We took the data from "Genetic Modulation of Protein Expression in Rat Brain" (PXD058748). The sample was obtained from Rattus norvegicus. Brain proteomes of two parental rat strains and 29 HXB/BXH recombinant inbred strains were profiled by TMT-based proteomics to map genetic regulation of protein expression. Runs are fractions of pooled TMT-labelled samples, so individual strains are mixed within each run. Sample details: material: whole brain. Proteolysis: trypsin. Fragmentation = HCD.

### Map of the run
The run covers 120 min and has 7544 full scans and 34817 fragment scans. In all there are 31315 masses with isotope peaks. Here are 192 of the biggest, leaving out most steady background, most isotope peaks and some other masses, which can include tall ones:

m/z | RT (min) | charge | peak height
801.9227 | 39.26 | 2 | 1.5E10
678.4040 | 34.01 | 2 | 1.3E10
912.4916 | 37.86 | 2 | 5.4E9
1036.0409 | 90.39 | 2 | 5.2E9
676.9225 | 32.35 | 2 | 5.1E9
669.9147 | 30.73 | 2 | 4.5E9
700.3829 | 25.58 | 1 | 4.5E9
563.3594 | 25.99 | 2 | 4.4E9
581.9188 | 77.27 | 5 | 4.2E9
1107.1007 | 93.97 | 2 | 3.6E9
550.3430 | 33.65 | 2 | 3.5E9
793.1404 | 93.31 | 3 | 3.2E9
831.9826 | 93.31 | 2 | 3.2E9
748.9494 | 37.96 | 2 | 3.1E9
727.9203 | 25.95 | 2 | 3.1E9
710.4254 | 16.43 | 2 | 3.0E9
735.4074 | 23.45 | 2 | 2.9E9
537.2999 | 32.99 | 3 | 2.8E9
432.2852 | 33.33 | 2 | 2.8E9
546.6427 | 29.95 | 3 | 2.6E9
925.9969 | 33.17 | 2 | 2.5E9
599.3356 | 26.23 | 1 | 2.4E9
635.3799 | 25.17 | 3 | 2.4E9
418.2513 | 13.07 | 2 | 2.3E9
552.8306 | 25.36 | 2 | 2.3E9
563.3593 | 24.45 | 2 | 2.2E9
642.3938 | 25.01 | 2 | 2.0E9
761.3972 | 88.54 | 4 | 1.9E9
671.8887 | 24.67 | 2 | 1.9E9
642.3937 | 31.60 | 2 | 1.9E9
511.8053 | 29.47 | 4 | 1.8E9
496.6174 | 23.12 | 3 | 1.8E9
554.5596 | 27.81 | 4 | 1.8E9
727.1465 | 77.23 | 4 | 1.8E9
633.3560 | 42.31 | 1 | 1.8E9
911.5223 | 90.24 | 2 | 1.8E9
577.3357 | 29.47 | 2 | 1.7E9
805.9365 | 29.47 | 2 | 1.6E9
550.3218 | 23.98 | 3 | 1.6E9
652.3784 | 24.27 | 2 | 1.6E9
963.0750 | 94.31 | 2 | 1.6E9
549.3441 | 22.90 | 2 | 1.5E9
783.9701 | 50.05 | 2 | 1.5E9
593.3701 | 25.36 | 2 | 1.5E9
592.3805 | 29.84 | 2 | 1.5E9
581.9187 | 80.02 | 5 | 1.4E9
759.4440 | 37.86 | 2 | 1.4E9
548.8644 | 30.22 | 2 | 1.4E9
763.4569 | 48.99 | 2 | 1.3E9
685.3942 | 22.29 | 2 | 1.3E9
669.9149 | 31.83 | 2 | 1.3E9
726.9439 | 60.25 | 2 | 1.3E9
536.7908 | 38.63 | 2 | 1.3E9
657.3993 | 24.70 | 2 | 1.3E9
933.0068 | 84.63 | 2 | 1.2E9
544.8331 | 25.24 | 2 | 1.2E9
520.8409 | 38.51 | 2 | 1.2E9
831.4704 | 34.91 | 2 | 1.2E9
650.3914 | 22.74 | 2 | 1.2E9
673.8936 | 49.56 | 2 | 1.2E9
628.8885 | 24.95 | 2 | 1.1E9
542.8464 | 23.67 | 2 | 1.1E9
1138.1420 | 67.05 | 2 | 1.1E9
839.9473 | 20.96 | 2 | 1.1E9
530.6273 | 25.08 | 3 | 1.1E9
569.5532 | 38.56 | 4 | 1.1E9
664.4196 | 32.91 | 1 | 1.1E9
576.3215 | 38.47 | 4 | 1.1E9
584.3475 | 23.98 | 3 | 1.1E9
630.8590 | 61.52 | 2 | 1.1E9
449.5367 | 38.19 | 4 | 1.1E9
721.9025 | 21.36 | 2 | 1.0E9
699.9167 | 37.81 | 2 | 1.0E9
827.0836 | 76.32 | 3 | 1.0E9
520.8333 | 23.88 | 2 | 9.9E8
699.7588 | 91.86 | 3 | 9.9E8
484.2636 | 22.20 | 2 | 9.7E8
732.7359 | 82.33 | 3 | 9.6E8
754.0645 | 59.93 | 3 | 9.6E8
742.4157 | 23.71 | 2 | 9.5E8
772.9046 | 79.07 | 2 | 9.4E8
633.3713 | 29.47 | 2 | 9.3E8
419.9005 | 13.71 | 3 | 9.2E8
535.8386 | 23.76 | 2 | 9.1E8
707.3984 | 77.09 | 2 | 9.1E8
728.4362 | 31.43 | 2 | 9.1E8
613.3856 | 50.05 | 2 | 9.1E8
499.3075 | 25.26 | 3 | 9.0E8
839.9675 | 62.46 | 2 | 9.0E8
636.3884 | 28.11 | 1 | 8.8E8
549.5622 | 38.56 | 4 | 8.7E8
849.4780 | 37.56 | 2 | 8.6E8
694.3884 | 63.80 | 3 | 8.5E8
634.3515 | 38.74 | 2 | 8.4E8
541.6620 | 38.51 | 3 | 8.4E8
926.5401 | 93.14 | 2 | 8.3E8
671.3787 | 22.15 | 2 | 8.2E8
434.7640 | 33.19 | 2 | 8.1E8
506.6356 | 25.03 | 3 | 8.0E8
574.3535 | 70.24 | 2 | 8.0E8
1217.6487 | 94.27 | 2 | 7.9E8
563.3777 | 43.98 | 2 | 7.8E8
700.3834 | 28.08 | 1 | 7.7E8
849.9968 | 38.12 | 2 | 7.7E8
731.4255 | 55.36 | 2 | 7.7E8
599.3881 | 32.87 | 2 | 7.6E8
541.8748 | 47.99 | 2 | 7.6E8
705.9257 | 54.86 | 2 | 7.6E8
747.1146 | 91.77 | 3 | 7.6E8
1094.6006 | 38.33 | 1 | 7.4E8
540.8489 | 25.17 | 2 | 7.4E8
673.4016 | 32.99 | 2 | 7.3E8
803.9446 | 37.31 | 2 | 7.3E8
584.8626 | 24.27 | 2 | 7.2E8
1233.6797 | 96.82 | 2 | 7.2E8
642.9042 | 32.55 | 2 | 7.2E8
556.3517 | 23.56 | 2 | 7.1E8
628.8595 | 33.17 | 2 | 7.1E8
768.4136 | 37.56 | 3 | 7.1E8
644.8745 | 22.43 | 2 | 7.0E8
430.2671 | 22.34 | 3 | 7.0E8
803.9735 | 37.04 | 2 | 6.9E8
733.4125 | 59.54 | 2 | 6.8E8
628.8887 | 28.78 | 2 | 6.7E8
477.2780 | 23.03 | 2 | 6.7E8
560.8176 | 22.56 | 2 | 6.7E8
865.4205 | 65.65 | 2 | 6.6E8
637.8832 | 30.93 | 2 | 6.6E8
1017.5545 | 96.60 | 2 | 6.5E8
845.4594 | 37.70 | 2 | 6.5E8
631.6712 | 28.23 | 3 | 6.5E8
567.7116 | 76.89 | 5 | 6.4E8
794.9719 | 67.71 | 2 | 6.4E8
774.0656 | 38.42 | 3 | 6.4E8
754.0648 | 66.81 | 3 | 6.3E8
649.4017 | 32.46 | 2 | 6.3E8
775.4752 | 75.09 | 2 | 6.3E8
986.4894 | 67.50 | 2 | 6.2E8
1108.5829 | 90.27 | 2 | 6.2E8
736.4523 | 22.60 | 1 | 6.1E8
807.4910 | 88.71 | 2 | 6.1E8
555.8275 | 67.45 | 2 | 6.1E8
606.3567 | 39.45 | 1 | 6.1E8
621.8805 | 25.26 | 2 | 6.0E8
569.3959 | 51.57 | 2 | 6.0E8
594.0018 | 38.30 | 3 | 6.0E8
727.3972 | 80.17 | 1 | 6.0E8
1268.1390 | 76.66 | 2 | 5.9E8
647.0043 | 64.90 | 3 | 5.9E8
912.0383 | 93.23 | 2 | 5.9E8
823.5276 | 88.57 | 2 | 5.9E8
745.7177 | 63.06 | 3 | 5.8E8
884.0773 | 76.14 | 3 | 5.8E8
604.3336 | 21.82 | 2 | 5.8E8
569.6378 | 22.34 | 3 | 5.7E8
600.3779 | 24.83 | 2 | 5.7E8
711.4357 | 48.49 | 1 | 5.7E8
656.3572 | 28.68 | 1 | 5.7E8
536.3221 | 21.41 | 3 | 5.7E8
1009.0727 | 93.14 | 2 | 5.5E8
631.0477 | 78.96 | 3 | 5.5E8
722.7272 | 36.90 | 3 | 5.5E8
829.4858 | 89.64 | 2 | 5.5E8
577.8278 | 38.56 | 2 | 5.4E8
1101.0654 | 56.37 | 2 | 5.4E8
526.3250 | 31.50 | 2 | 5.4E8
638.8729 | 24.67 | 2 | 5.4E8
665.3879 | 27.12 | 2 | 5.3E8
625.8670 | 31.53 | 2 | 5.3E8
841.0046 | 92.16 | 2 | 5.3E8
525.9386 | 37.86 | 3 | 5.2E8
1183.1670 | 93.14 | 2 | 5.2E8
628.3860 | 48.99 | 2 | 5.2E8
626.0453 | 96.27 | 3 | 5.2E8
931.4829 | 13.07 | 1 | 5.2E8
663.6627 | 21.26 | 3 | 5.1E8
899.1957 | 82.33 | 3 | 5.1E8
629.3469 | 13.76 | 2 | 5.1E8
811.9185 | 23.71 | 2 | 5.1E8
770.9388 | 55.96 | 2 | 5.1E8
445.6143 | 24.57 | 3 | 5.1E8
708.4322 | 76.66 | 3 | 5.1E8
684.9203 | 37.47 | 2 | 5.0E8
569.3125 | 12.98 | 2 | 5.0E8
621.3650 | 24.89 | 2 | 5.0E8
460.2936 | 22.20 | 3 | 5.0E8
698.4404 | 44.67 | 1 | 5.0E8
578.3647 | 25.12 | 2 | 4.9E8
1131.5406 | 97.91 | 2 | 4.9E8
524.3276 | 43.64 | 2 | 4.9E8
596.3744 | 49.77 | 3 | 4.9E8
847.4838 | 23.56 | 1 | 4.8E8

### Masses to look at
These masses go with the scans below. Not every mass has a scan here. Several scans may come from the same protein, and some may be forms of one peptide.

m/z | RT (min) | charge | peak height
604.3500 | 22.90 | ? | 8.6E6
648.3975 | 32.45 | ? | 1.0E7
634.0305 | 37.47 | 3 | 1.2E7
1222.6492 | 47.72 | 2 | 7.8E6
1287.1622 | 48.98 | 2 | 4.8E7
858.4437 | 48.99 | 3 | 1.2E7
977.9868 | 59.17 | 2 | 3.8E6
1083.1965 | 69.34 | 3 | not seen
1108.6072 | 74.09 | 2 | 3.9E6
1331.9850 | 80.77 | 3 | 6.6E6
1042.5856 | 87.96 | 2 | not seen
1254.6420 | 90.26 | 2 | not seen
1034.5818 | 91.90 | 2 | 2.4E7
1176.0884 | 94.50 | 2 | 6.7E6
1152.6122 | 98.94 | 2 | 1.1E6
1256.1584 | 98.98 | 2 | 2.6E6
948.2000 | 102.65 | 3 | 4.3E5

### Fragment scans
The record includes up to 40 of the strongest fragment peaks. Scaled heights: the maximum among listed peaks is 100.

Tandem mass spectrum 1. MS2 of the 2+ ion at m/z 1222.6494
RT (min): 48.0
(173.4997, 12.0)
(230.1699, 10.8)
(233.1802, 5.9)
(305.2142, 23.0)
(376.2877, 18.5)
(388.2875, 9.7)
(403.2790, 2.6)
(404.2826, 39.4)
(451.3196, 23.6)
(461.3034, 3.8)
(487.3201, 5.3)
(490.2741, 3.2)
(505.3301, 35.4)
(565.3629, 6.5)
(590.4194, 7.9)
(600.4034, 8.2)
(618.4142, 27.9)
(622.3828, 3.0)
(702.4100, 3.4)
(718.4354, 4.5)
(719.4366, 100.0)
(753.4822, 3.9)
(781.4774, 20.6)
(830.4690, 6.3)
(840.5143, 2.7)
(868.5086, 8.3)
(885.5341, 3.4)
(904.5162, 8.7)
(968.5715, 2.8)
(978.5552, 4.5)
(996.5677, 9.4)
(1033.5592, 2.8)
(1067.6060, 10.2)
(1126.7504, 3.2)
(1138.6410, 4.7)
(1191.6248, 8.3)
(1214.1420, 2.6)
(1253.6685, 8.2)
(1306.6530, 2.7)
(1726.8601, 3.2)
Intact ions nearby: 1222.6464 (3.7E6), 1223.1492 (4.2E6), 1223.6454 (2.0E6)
Candidate: [TMTpro]-VTIYSQAADGTEGQPGNK[TMTpro]
Estimated confidence: 0.99
Other candidates: n/a
Marked peaks: 305.2142 intact tag, 376.2877 a1, 404.2826 b1, 451.3196 y1, 487.3201 b2-18, 505.3301 b2, 565.3629 y2, 590.4194 a3, 600.4034 b3-18, 618.4142 b3, 622.3828 y3, 702.4100 y4-17, 719.4366 y4, 753.4822 a4, 781.4774 b4, 830.4690 y5-17, 840.5143 a5, 868.5086 b5, 904.5162 y6, 968.5715 a6, 978.5552 b6-18, 996.5677 b6, 1033.5592 y7, 1067.6060 b7, 1138.6410 b8, 1191.6248 y9, 1214.1420 prec-17^2, 1253.6685 b9, 1306.6530 y10

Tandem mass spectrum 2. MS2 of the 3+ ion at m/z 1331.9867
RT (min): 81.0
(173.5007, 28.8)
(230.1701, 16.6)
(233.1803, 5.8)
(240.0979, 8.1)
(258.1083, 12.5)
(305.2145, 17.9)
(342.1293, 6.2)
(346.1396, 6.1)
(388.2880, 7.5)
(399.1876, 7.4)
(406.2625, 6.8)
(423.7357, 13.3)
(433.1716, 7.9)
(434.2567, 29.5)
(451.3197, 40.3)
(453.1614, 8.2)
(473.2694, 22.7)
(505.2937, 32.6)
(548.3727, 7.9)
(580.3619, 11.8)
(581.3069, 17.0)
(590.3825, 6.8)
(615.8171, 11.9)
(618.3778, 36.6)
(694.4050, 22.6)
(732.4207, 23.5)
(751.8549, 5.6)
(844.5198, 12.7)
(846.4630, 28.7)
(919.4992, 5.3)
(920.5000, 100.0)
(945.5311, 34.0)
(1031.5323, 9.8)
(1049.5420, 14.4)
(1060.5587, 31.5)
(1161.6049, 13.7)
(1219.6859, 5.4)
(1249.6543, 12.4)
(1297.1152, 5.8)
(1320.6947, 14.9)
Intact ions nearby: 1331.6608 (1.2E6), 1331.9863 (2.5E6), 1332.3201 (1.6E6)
Candidate: [TMTpro]-EAINNVDTSSSDFTILQEM[Oxidation]EEASLEPENEK[TMTpro]
Estimated confidence: 0.90
Other candidates: n/a
Marked peaks: 240.0979 internal QE-18, 258.1083 internal QE, 305.2145 intact tag, 406.2625 a1, 434.2567 b1, 451.3197 y1, 505.2937 b2, 580.3619 y2, 590.3825 a3, 618.3778 b3, 694.4050 y3, 732.4207 b4, 846.4630 b5, 920.5000 y5, 945.5311 b6, 1031.5323 y6-18, 1049.5420 y6, 1060.5587 b7, 1161.6049 b8, 1249.6543 y8, 1320.6947 y9

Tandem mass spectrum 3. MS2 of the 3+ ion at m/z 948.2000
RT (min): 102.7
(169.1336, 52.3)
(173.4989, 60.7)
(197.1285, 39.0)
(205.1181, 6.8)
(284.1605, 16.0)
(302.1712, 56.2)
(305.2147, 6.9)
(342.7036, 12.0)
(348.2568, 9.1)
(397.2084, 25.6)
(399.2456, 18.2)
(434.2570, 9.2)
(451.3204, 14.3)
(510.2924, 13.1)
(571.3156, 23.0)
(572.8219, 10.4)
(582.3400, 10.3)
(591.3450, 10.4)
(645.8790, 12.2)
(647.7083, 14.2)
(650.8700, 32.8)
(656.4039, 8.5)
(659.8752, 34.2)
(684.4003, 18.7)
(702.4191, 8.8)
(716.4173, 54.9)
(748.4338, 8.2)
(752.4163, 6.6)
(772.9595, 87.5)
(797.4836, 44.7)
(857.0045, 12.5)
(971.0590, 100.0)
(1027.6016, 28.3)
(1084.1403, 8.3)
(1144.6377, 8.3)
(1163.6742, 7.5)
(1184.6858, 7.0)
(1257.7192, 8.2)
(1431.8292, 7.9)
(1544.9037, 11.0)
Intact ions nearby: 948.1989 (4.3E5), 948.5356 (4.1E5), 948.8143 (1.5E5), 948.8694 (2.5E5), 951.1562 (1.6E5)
Candidate: [TMTpro]-EHILPSLSHLLPALDLLEASSPVS
Estimated confidence: 0.99
Other candidates: n/a
Marked peaks: 169.1336 internal PV-28, 197.1285 internal PV, 205.1181 y2, 284.1605 y3-18, 302.1712 y3, 305.2147 intact tag, 342.7036 b3^2, 397.2084 internal PALD, 399.2456 b4^2, 434.2570 b1, 510.2924 internal PALDL, 571.3156 b2, 582.3400 b8-18^2, 591.3450 b8^2, 650.8700 b9-18^2, 656.4039 a3, 659.8752 b9^2, 684.4003 b3, 716.4173 b10^2, 772.9595 b11^2, 797.4836 b4, 857.0045 b13^2, 971.0590 b15^2, 1027.6016 b16^2, 1084.1403 b17^2, 1163.6742 b8-18, 1431.8292 b10, 1544.9037 b11

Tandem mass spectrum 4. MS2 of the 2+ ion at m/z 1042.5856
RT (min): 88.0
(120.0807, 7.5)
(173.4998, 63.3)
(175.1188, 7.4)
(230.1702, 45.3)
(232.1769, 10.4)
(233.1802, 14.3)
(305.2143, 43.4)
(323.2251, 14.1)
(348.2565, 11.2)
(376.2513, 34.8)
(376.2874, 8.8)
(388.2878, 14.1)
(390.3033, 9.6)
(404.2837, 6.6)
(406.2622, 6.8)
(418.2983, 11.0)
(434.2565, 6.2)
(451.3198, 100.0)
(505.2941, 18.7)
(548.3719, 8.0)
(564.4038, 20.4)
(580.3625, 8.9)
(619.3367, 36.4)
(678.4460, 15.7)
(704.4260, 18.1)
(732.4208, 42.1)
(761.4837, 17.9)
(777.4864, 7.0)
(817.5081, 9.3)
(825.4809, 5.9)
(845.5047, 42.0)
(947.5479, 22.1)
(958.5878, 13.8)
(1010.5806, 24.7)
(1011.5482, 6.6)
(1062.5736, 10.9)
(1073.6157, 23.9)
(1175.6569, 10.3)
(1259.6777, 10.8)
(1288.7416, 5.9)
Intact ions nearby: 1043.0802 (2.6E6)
Candidate: [TMTpro]-AENLLLDADM[Oxidation]NIK[TMTpro]
Estimated confidence: 0.99
Other candidates: n/a
Marked peaks: 305.2143 intact tag, 348.2565 a1, 376.2513 b1, 451.3198 y1, 505.2941 b2, 564.4038 y2, 619.3367 b3, 678.4460 y3, 704.4260 a4, 732.4208 b4, 761.4837 y4-64, 817.5081 a5, 825.4809 y4, 845.5047 b5, 947.5479 y6-64, 958.5878 b6, 1010.5806 prec-64^2, 1011.5482 y6, 1062.5736 y7-64, 1073.6157 b7, 1175.6569 y8-64, 1259.6777 b9, 1288.7416 y9-64

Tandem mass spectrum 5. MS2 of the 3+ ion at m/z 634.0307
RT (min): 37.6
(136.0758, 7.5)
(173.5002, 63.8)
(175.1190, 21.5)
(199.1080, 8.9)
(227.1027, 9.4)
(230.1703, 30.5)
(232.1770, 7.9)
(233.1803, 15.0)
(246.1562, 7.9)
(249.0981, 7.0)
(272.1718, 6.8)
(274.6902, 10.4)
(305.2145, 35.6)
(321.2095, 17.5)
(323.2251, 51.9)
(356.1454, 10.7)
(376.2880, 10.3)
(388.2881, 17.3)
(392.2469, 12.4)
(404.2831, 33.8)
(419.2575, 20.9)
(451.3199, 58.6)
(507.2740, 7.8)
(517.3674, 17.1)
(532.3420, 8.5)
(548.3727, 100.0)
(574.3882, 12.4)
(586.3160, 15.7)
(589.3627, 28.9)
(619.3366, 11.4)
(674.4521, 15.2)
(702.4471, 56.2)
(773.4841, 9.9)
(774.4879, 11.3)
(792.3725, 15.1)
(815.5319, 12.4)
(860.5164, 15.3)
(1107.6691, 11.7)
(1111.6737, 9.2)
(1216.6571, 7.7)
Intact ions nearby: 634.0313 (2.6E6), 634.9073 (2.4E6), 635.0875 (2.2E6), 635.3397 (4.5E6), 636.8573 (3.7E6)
Candidate: [TMTpro]-NLGLASPEEHPK[TMTpro]
Estimated confidence: 0.99
Other candidates: n/a
Marked peaks: 274.6902 y2^2, 305.2145 intact tag, 356.1454 internal PEE, 419.2575 b1, 451.3199 y1, 532.3420 b2, 548.3727 y2, 589.3627 b3, 674.4521 a4, 702.4471 b4, 773.4841 b5, 860.5164 b6

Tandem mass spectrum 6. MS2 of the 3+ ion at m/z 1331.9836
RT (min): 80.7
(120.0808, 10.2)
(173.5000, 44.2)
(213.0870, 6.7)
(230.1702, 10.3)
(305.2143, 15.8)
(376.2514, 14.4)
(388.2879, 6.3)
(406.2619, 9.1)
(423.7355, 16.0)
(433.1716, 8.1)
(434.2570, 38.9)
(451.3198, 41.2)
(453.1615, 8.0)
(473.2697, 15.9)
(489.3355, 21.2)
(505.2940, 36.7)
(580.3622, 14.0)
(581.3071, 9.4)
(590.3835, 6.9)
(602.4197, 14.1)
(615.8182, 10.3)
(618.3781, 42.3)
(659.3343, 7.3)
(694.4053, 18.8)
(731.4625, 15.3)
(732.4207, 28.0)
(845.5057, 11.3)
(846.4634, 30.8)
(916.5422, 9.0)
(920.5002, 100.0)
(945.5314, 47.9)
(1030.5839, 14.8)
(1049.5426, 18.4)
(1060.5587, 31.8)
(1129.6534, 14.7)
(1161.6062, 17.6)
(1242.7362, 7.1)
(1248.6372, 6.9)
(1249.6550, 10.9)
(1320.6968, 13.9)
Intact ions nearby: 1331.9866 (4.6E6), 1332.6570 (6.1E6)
Same precursor as scan 2 and at about the same time. Shared peaks include that scan's b8, y1, y2, y3, y5, y6, y8 and y9.
Candidate: [TMTpro]-EAINNVDTSSSDFTILQEM[Oxidation]EEASLEPENEK[TMTpro]
Estimated confidence: 0.99
Other candidates: n/a
Marked peaks: 120.0808 Imm-F, 305.2143 intact tag, 406.2619 a1, 434.2570 b1, 451.3198 y1, 505.2940 b2, 580.3622 y2, 590.3835 a3, 618.3781 b3, 694.4053 y3, 732.4207 b4, 846.4634 b5, 920.5002 y5, 945.5314 b6, 1049.5426 y6, 1060.5587 b7, 1161.6062 b8, 1248.6372 b9, 1249.6550 y8, 1320.6968 y9

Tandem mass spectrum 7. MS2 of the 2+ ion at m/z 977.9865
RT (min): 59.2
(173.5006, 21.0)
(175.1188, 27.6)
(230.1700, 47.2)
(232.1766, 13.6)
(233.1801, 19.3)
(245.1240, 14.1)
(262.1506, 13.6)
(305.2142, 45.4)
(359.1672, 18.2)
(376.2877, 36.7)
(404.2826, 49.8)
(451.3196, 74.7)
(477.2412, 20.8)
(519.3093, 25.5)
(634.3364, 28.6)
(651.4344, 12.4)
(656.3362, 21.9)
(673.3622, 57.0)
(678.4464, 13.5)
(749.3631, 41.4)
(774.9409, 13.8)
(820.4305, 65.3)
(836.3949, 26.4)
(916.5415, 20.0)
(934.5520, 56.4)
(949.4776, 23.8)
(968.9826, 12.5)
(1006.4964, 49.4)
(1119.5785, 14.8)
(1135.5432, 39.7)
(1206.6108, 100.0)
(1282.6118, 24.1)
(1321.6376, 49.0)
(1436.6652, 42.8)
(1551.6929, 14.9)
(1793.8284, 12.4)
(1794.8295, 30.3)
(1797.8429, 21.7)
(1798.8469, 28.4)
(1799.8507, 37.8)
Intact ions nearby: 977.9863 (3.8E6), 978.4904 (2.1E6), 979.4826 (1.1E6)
Candidate: [TMTpro]-VDDDSLGEFPVTNSR
Estimated confidence: 0.99
Other candidates: n/a
Marked peaks: 175.1188 y1, 245.1240 y2-17, 262.1506 y2, 305.2142 intact tag, 359.1672 y3-17, 376.2877 a1, 404.2826 b1, 477.2412 y4, 519.3093 b2, 634.3364 b3, 656.3362 y6-17, 673.3622 y6, 749.3631 b4, 820.4305 y7, 836.3949 b5, 949.4776 b6, 968.9826 prec-18^2, 1006.4964 b7, 1119.5785 y10, 1135.5432 b8, 1206.6108 y11, 1282.6118 b9, 1321.6376 y12, 1436.6652 y13, 1551.6929 y14

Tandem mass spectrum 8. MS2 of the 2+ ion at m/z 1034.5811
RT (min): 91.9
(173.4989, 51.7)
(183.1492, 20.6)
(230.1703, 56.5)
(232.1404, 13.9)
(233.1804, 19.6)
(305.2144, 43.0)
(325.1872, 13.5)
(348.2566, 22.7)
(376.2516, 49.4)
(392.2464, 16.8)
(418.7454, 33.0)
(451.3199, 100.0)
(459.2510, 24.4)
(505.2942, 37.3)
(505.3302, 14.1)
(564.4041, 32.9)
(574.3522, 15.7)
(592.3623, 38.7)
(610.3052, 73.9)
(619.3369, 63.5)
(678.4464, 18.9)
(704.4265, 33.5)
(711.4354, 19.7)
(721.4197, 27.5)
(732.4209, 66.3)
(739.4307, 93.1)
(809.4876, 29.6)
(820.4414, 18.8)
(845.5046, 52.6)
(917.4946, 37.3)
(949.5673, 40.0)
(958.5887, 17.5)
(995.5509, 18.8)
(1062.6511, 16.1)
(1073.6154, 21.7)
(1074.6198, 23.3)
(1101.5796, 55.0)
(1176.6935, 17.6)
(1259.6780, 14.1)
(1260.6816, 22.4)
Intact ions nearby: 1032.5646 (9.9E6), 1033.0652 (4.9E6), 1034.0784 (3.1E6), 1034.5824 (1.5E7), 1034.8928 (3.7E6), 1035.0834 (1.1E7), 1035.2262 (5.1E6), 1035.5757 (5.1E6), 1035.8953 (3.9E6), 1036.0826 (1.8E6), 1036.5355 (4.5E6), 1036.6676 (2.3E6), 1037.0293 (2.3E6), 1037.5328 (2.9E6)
Compared with scan 4, this peptide measures about 16.01 Da lighter. Shared peaks include that scan's b4, b5, b6, b7, b9, y1, y2 and y3. Moved by the same mass: that scan's y4 to 809.4876, y6 to 995.5509.
Candidate: [TMTpro]-AENLLLDADMNIK[TMTpro]
Estimated confidence: 0.99
Other candidates: n/a
Marked peaks: 305.2144 intact tag, 348.2566 a1, 376.2516 b1, 451.3199 y1, 505.2942 b2, 564.4041 y2, 619.3369 b3, 678.4464 y3, 704.4265 a4, 732.4209 b4, 809.4876 y4, 845.5046 b5, 958.5887 b6, 995.5509 y6, 1073.6154 b7, 1074.6198 b7+i, 1259.6780 b9
Likely co-fragmented peptide: [TMTpro]-SLSFPILNPALSQSNQPSPPLPGSHGR [z=3] - 232.1404 y2, 505.3302 b2, 592.3623 b3, 610.3052 y6, 739.4307 b4, 820.4414 y8, 917.4946 y9, 949.5673 b6, 1062.6511 b7, 1101.5796 y11, 1176.6935 b8

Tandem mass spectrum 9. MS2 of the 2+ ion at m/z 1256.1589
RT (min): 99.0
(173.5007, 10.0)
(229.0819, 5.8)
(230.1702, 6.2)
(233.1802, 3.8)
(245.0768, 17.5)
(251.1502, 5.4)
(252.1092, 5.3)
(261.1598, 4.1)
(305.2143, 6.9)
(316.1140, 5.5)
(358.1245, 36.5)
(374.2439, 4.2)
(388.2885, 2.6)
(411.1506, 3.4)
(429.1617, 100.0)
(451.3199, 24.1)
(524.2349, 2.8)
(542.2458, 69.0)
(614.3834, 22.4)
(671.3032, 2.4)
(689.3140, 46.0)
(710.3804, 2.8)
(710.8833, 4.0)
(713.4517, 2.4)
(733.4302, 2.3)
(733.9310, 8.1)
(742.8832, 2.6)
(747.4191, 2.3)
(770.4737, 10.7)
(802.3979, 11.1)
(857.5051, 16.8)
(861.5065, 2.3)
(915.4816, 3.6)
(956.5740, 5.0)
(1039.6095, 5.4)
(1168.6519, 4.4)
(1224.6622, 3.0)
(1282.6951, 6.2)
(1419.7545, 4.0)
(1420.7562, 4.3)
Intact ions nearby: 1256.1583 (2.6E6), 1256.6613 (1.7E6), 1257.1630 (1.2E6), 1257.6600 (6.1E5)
Candidate: [Acetyl]-ADEALFLLLHNEM[Oxidation]VSGVYK[TMTpro]
Estimated confidence: 0.99
Other candidates: n/a
Marked peaks: 229.0819 b2, 245.0768 internal DE, 251.1502 internal LH, 252.1092 internal HN, 261.1598 internal LF, 305.2143 intact tag, 316.1140 internal DEA, 358.1245 b3, 374.2439 internal LFL, 411.1506 b4-18, 429.1617 b4, 451.3199 y1, 524.2349 b5-18, 542.2458 b5, 614.3834 y2, 671.3032 b6-18, 689.3140 b6, 713.4517 y3, 770.4737 y4, 802.3979 b7, 857.5051 y5, 915.4816 b8, 956.5740 y6, 1039.6095 y7-64, 1168.6519 y8-64, 1282.6951 y9-64, 1419.7545 y10-64, 1420.7562 y10-64+i

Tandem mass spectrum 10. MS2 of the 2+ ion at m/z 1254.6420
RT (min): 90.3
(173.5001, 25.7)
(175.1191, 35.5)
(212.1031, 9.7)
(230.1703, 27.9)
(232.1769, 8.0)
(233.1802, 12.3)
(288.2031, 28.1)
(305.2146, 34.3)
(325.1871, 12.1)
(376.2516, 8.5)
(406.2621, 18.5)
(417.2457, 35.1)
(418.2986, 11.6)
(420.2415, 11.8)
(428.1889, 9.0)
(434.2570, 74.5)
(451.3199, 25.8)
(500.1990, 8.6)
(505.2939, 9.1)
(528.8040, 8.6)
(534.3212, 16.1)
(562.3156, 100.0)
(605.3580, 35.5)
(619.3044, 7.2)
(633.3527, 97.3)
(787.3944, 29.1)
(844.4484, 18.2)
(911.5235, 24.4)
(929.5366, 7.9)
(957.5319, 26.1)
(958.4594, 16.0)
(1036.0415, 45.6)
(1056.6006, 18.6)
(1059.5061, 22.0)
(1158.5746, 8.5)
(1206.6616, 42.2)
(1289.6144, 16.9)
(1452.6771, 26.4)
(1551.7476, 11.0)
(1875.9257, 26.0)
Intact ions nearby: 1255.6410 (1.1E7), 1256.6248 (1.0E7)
Candidate: [TMTpro]-EQAPNLVYMVTGNPASDEIR
Estimated confidence: 0.99
Other candidates: n/a
Marked peaks: 175.1191 y1, 212.1031 internal PN, 288.2031 y2, 305.2146 intact tag, 325.1871 internal PNL, 406.2621 a1, 417.2457 y3, 434.2570 b1, 500.1990 internal PASDE, 534.3212 a2, 562.3156 b2, 605.3580 a3, 619.3044 y5, 633.3527 b3, 787.3944 y7, 844.4484 b5, 929.5366 a6, 957.5319 b6, 958.4594 y9, 1056.6006 b7, 1059.5061 y10, 1158.5746 y11, 1289.6144 y12, 1452.6771 y13, 1551.7476 y14, 1875.9257 y17

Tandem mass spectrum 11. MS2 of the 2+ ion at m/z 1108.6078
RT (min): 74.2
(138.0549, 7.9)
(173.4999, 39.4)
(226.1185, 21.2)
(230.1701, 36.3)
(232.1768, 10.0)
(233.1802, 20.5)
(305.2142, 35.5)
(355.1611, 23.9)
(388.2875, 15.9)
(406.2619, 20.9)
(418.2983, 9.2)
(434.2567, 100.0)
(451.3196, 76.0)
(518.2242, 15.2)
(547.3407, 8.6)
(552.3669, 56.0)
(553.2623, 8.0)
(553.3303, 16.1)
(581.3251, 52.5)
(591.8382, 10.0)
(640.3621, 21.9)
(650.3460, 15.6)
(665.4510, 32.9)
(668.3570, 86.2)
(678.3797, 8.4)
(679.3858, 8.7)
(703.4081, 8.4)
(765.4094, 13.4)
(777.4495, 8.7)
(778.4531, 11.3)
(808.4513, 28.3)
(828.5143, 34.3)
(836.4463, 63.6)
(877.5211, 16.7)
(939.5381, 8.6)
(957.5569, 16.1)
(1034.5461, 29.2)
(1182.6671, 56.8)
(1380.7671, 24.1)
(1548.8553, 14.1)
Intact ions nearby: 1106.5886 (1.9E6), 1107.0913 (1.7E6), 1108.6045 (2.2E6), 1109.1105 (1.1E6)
Candidate: [TMTpro]-EFSPAPTPQEYLTK[TMTpro]
Estimated confidence: 0.99
Other candidates: n/a
Marked peaks: 226.1185 internal PQ, 305.2142 intact tag, 355.1611 internal PQE, 406.2619 a1, 434.2567 b1, 451.3196 y1, 518.2242 internal PQEY, 552.3669 y2, 553.2623 internal PTPQE, 553.3303 a2, 581.3251 b2, 591.8382 y7^2, 640.3621 a3, 650.3460 b3-18, 665.4510 y3, 668.3570 b3, 765.4094 b4, 808.4513 a5, 828.5143 y4, 836.4463 b5, 939.5381 y5-18, 957.5569 y5, 1034.5461 b7, 1182.6671 y7, 1380.7671 y9, 1548.8553 y11

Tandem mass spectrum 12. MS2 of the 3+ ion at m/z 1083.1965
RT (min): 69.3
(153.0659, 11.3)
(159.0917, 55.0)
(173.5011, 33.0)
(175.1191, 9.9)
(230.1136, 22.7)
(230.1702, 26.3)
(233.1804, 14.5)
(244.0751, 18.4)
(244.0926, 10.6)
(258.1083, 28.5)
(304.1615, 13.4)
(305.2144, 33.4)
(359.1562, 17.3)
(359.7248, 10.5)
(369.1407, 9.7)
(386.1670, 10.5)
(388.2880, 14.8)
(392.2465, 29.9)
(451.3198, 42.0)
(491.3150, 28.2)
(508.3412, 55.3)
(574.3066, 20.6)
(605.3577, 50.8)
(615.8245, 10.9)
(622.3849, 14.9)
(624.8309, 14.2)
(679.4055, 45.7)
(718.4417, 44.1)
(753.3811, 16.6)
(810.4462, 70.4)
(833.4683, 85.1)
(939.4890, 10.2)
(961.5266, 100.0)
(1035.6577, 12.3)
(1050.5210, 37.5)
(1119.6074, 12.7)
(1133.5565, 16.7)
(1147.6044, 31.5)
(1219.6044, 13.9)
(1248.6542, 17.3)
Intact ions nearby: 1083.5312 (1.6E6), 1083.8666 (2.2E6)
Candidate: [TMTpro]-SVNLDQWTPEQIQC[Carbamidomethyl]MQDM[Oxidation]GNTK[TMTpro]
Estimated confidence: 0.55
Other candidates: [TMTpro]-SVNLDQWTPEQIQC[Carbamidomethyl]M[Oxidation]QDMGNTK[TMTpro] 0.35
The fragments leave the site open.
Marked peaks, assuming the first: 159.0917 Imm-W, 230.1136 internal EQ-28, 244.0926 internal DQ, 258.1083 internal EQ, 305.2144 intact tag, 392.2465 b1, 451.3198 y1, 491.3150 b2, 605.3577 b3, 718.4417 b4, 833.4683 b5, 961.5266 b6, 1119.6074 a7, 1147.6044 b7, 1248.6542 b8

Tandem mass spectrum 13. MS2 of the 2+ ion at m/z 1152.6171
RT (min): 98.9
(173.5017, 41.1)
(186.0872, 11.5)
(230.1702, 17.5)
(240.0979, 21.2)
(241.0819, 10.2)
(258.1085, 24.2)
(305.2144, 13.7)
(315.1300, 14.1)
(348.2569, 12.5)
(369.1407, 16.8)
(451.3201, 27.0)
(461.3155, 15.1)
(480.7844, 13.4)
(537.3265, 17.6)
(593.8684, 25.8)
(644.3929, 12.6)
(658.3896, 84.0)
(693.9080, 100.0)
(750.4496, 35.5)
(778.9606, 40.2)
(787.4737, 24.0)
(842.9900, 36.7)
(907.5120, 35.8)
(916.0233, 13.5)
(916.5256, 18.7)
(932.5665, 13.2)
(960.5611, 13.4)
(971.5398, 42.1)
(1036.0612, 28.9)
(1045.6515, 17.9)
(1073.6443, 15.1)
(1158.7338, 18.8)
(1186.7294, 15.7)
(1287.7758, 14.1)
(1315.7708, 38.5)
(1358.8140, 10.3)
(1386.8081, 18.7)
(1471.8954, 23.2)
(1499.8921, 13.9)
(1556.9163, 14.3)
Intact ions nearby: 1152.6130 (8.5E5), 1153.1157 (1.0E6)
Candidate: [TMTpro]-RTPMGLLLEALGQEQEAGS
Estimated confidence: 0.99
Other candidates: n/a
Marked peaks: 186.0872 internal GQ, 240.0979 internal QE-18, 258.1085 internal QE, 305.2144 intact tag, 315.1300 internal GQE, 461.3155 b1, 658.3896 b9^2, 693.9080 b10^2, 750.4496 b11^2, 778.9606 b12^2, 842.9900 b13^2, 907.5120 b14^2, 932.5665 a6, 960.5611 b6, 971.5398 b15^2, 1036.0612 b16^2, 1045.6515 a7, 1073.6443 b7, 1158.7338 a8, 1186.7294 b8, 1287.7758 a9, 1315.7708 b9, 1358.8140 a10, 1386.8081 b10, 1471.8954 a11, 1499.8921 b11, 1556.9163 b12

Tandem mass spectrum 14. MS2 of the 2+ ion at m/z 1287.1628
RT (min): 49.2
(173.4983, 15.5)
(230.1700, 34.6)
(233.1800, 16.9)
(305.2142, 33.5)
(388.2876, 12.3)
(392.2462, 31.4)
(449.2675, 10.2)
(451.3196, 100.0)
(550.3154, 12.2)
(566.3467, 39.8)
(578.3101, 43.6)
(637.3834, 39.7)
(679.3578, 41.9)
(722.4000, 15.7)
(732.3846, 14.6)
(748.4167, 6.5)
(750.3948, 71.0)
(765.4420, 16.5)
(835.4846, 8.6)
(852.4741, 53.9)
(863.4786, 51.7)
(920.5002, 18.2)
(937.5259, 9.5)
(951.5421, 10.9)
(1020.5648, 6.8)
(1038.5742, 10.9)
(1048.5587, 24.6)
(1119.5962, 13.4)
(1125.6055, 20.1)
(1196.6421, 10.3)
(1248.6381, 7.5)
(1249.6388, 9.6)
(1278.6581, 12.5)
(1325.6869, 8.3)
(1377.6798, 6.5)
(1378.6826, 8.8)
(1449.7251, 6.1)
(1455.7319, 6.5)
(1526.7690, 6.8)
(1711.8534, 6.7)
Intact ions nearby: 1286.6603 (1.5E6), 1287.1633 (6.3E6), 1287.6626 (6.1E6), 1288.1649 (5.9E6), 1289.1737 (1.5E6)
Candidate: [TMTpro]-SGETALGQAEEASSVSQADK[TMTpro]
Estimated confidence: 0.99
Other candidates: n/a
Marked peaks: 305.2142 intact tag, 392.2462 b1, 449.2675 b2, 451.3196 y1, 550.3154 a3, 566.3467 y2, 578.3101 b3, 637.3834 y3, 679.3578 b4, 722.4000 a5, 732.3846 b5-18, 748.4167 y4-17, 750.3948 b5, 765.4420 y4, 835.4846 a6, 852.4741 y5, 863.4786 b6, 920.5002 b7, 951.5421 y6, 1020.5648 y7-18, 1038.5742 y7, 1048.5587 b8, 1119.5962 b9, 1125.6055 y8, 1196.6421 y9, 1248.6381 b10, 1249.6388 b10+i, 1278.6581 prec-17^2, 1325.6869 y10, 1377.6798 b11, 1378.6826 b11+i

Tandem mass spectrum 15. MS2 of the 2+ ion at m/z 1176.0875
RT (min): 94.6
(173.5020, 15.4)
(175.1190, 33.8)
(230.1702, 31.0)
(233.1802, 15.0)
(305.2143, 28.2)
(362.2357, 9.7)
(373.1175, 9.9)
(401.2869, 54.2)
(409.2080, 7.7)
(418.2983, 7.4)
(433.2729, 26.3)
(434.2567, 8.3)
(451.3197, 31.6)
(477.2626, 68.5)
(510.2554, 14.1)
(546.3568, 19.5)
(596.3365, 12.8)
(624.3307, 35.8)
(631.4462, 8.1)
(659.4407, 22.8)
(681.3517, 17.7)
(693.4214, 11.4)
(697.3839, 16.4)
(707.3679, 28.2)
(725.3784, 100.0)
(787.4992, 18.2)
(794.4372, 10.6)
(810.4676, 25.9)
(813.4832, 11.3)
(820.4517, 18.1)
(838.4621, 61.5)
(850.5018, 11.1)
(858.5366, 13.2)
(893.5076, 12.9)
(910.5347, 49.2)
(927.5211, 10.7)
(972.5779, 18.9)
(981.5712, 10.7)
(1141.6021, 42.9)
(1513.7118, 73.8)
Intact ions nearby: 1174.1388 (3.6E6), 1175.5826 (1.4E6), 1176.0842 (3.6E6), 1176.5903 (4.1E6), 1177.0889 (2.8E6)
Candidate: [TMTpro]-GDFTIPC[Carbamidomethyl]DC[Carbamidomethyl]APPLSDLLR
Estimated confidence: 0.99
Other candidates: n/a
Marked peaks: 175.1190 y1, 305.2143 intact tag, 362.2357 b1, 373.1175 internal PC[Carbamidomethyl]D, 401.2869 y3, 477.2626 b2, 510.2554 internal PPLSD, 596.3365 a3, 624.3307 b3, 697.3839 a4, 707.3679 b4-18, 725.3784 b4, 810.4676 a5, 813.4832 y7, 820.4517 b5-18, 838.4621 b5, 893.5076 y8-17, 910.5347 y8, 981.5712 y9, 1141.6021 y10, 1513.7118 y13
Likely co-fragmented peptide: [TMTpro]-QLLQANPILESFGNAK[TMTpro] [z=2] - 451.3197 y1, 546.3568 b2, 659.4407 b3, 693.4214 y4, 787.4992 b4, 858.5366 b5, 927.5211 y6, 972.5779 b6

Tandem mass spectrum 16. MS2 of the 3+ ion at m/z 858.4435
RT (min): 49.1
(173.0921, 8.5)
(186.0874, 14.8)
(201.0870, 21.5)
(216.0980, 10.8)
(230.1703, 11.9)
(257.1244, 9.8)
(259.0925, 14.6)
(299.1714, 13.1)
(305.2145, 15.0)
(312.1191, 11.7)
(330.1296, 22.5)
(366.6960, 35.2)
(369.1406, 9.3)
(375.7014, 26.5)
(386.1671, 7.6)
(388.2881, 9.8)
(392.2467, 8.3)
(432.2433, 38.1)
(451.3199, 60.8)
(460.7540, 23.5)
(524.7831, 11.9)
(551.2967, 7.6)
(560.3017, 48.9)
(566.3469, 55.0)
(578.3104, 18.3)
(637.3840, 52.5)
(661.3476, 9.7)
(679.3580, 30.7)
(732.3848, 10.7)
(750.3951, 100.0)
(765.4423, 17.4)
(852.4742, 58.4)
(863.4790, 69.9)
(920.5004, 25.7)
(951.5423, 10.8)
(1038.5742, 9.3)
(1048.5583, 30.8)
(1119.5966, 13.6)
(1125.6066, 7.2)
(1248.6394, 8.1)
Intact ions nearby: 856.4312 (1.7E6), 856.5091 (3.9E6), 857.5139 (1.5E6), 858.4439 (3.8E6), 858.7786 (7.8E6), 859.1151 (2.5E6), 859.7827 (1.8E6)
Same neutral mass as scan 14, at another charge and at about the same time. Recurring here: scan 14's y1, y2, y3, y4, y5, y6, y7 and y8.
Candidate: [TMTpro]-SGETALGQAEEASSVSQADK[TMTpro]
Estimated confidence: 0.99
Other candidates: n/a
Marked peaks: 173.0921 internal TA, 186.0874 internal GQ, 201.0870 internal AE, 216.0980 internal SQ, 257.1244 internal GQA, 259.0925 internal EE, 299.1714 internal LGQ, 305.2145 intact tag, 312.1191 internal AEE-18, 330.1296 internal AEE, 386.1671 internal GQAE, 392.2467 b1, 451.3199 y1, 560.3017 b3-18, 566.3469 y2, 578.3104 b3, 637.3840 y3, 661.3476 b4-18, 679.3580 b4, 732.3848 b5-18, 750.3951 b5, 765.4423 y4, 852.4742 y5, 863.4790 b6, 920.5004 b7, 951.5423 y6, 1038.5742 y7, 1048.5583 b8, 1119.5966 b9, 1125.6066 y8, 1248.6394 b10

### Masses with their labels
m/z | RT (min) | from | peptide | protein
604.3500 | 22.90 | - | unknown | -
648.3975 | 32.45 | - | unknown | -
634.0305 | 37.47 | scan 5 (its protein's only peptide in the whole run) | [TMTpro]-NLGLASPEEHPK[TMTpro] | Pals1 (rests on one peptide)
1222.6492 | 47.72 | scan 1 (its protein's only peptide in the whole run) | [TMTpro]-VTIYSQAADGTEGQPGNK[TMTpro] | Ptprj (rests on one peptide)
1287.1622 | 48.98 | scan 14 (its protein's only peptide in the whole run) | [TMTpro]-SGETALGQAEEASSVSQADK[TMTpro] | Akap5 (rests on one peptide)
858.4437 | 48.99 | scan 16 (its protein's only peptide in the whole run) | [TMTpro]-SGETALGQAEEASSVSQADK[TMTpro] | Akap5 (rests on one peptide)
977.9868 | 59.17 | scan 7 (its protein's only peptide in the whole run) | [TMTpro]-VDDDSLGEFPVTNSR | Dpf2 (rests on one peptide)
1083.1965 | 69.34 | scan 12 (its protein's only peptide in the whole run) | [TMTpro]-SVNLDQWTPEQIQC[Carbamidomethyl]MQDM[Oxidation]GNTK[TMTpro] (site uncertain) | Smap1 (rests on one peptide)
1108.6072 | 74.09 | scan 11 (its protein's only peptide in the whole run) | [TMTpro]-EFSPAPTPQEYLTK[TMTpro] | Ttc27 (rests on one peptide)
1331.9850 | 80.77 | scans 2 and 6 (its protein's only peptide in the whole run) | [TMTpro]-EAINNVDTSSSDFTILQEM[Oxidation]EEASLEPENEK[TMTpro] | Safb (rests on one peptide)
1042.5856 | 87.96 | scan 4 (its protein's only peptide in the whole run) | [TMTpro]-AENLLLDADM[Oxidation]NIK[TMTpro] | Mark1 (or a close relative) (rests on one peptide)
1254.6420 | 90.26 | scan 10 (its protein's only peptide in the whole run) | [TMTpro]-EQAPNLVYMVTGNPASDEIR | Vwf (rests on one peptide)
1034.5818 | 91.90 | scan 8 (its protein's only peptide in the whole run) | [TMTpro]-AENLLLDADMNIK[TMTpro] | Mark1 (or a close relative) (rests on one peptide)
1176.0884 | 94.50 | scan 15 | [TMTpro]-GDFTIPC[Carbamidomethyl]DC[Carbamidomethyl]APPLSDLLR | Stk11
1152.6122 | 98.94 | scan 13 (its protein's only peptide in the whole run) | [TMTpro]-RTPMGLLLEALGQEQEAGS | Praf2 (rests on one peptide)
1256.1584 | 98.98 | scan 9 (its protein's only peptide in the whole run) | [Acetyl]-ADEALFLLLHNEM[Oxidation]VSGVYK[TMTpro] | Trappc6b (rests on one peptide)
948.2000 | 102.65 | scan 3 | [TMTpro]-EHILPSLSHLLPALDLLEASSPVS | Hdhd3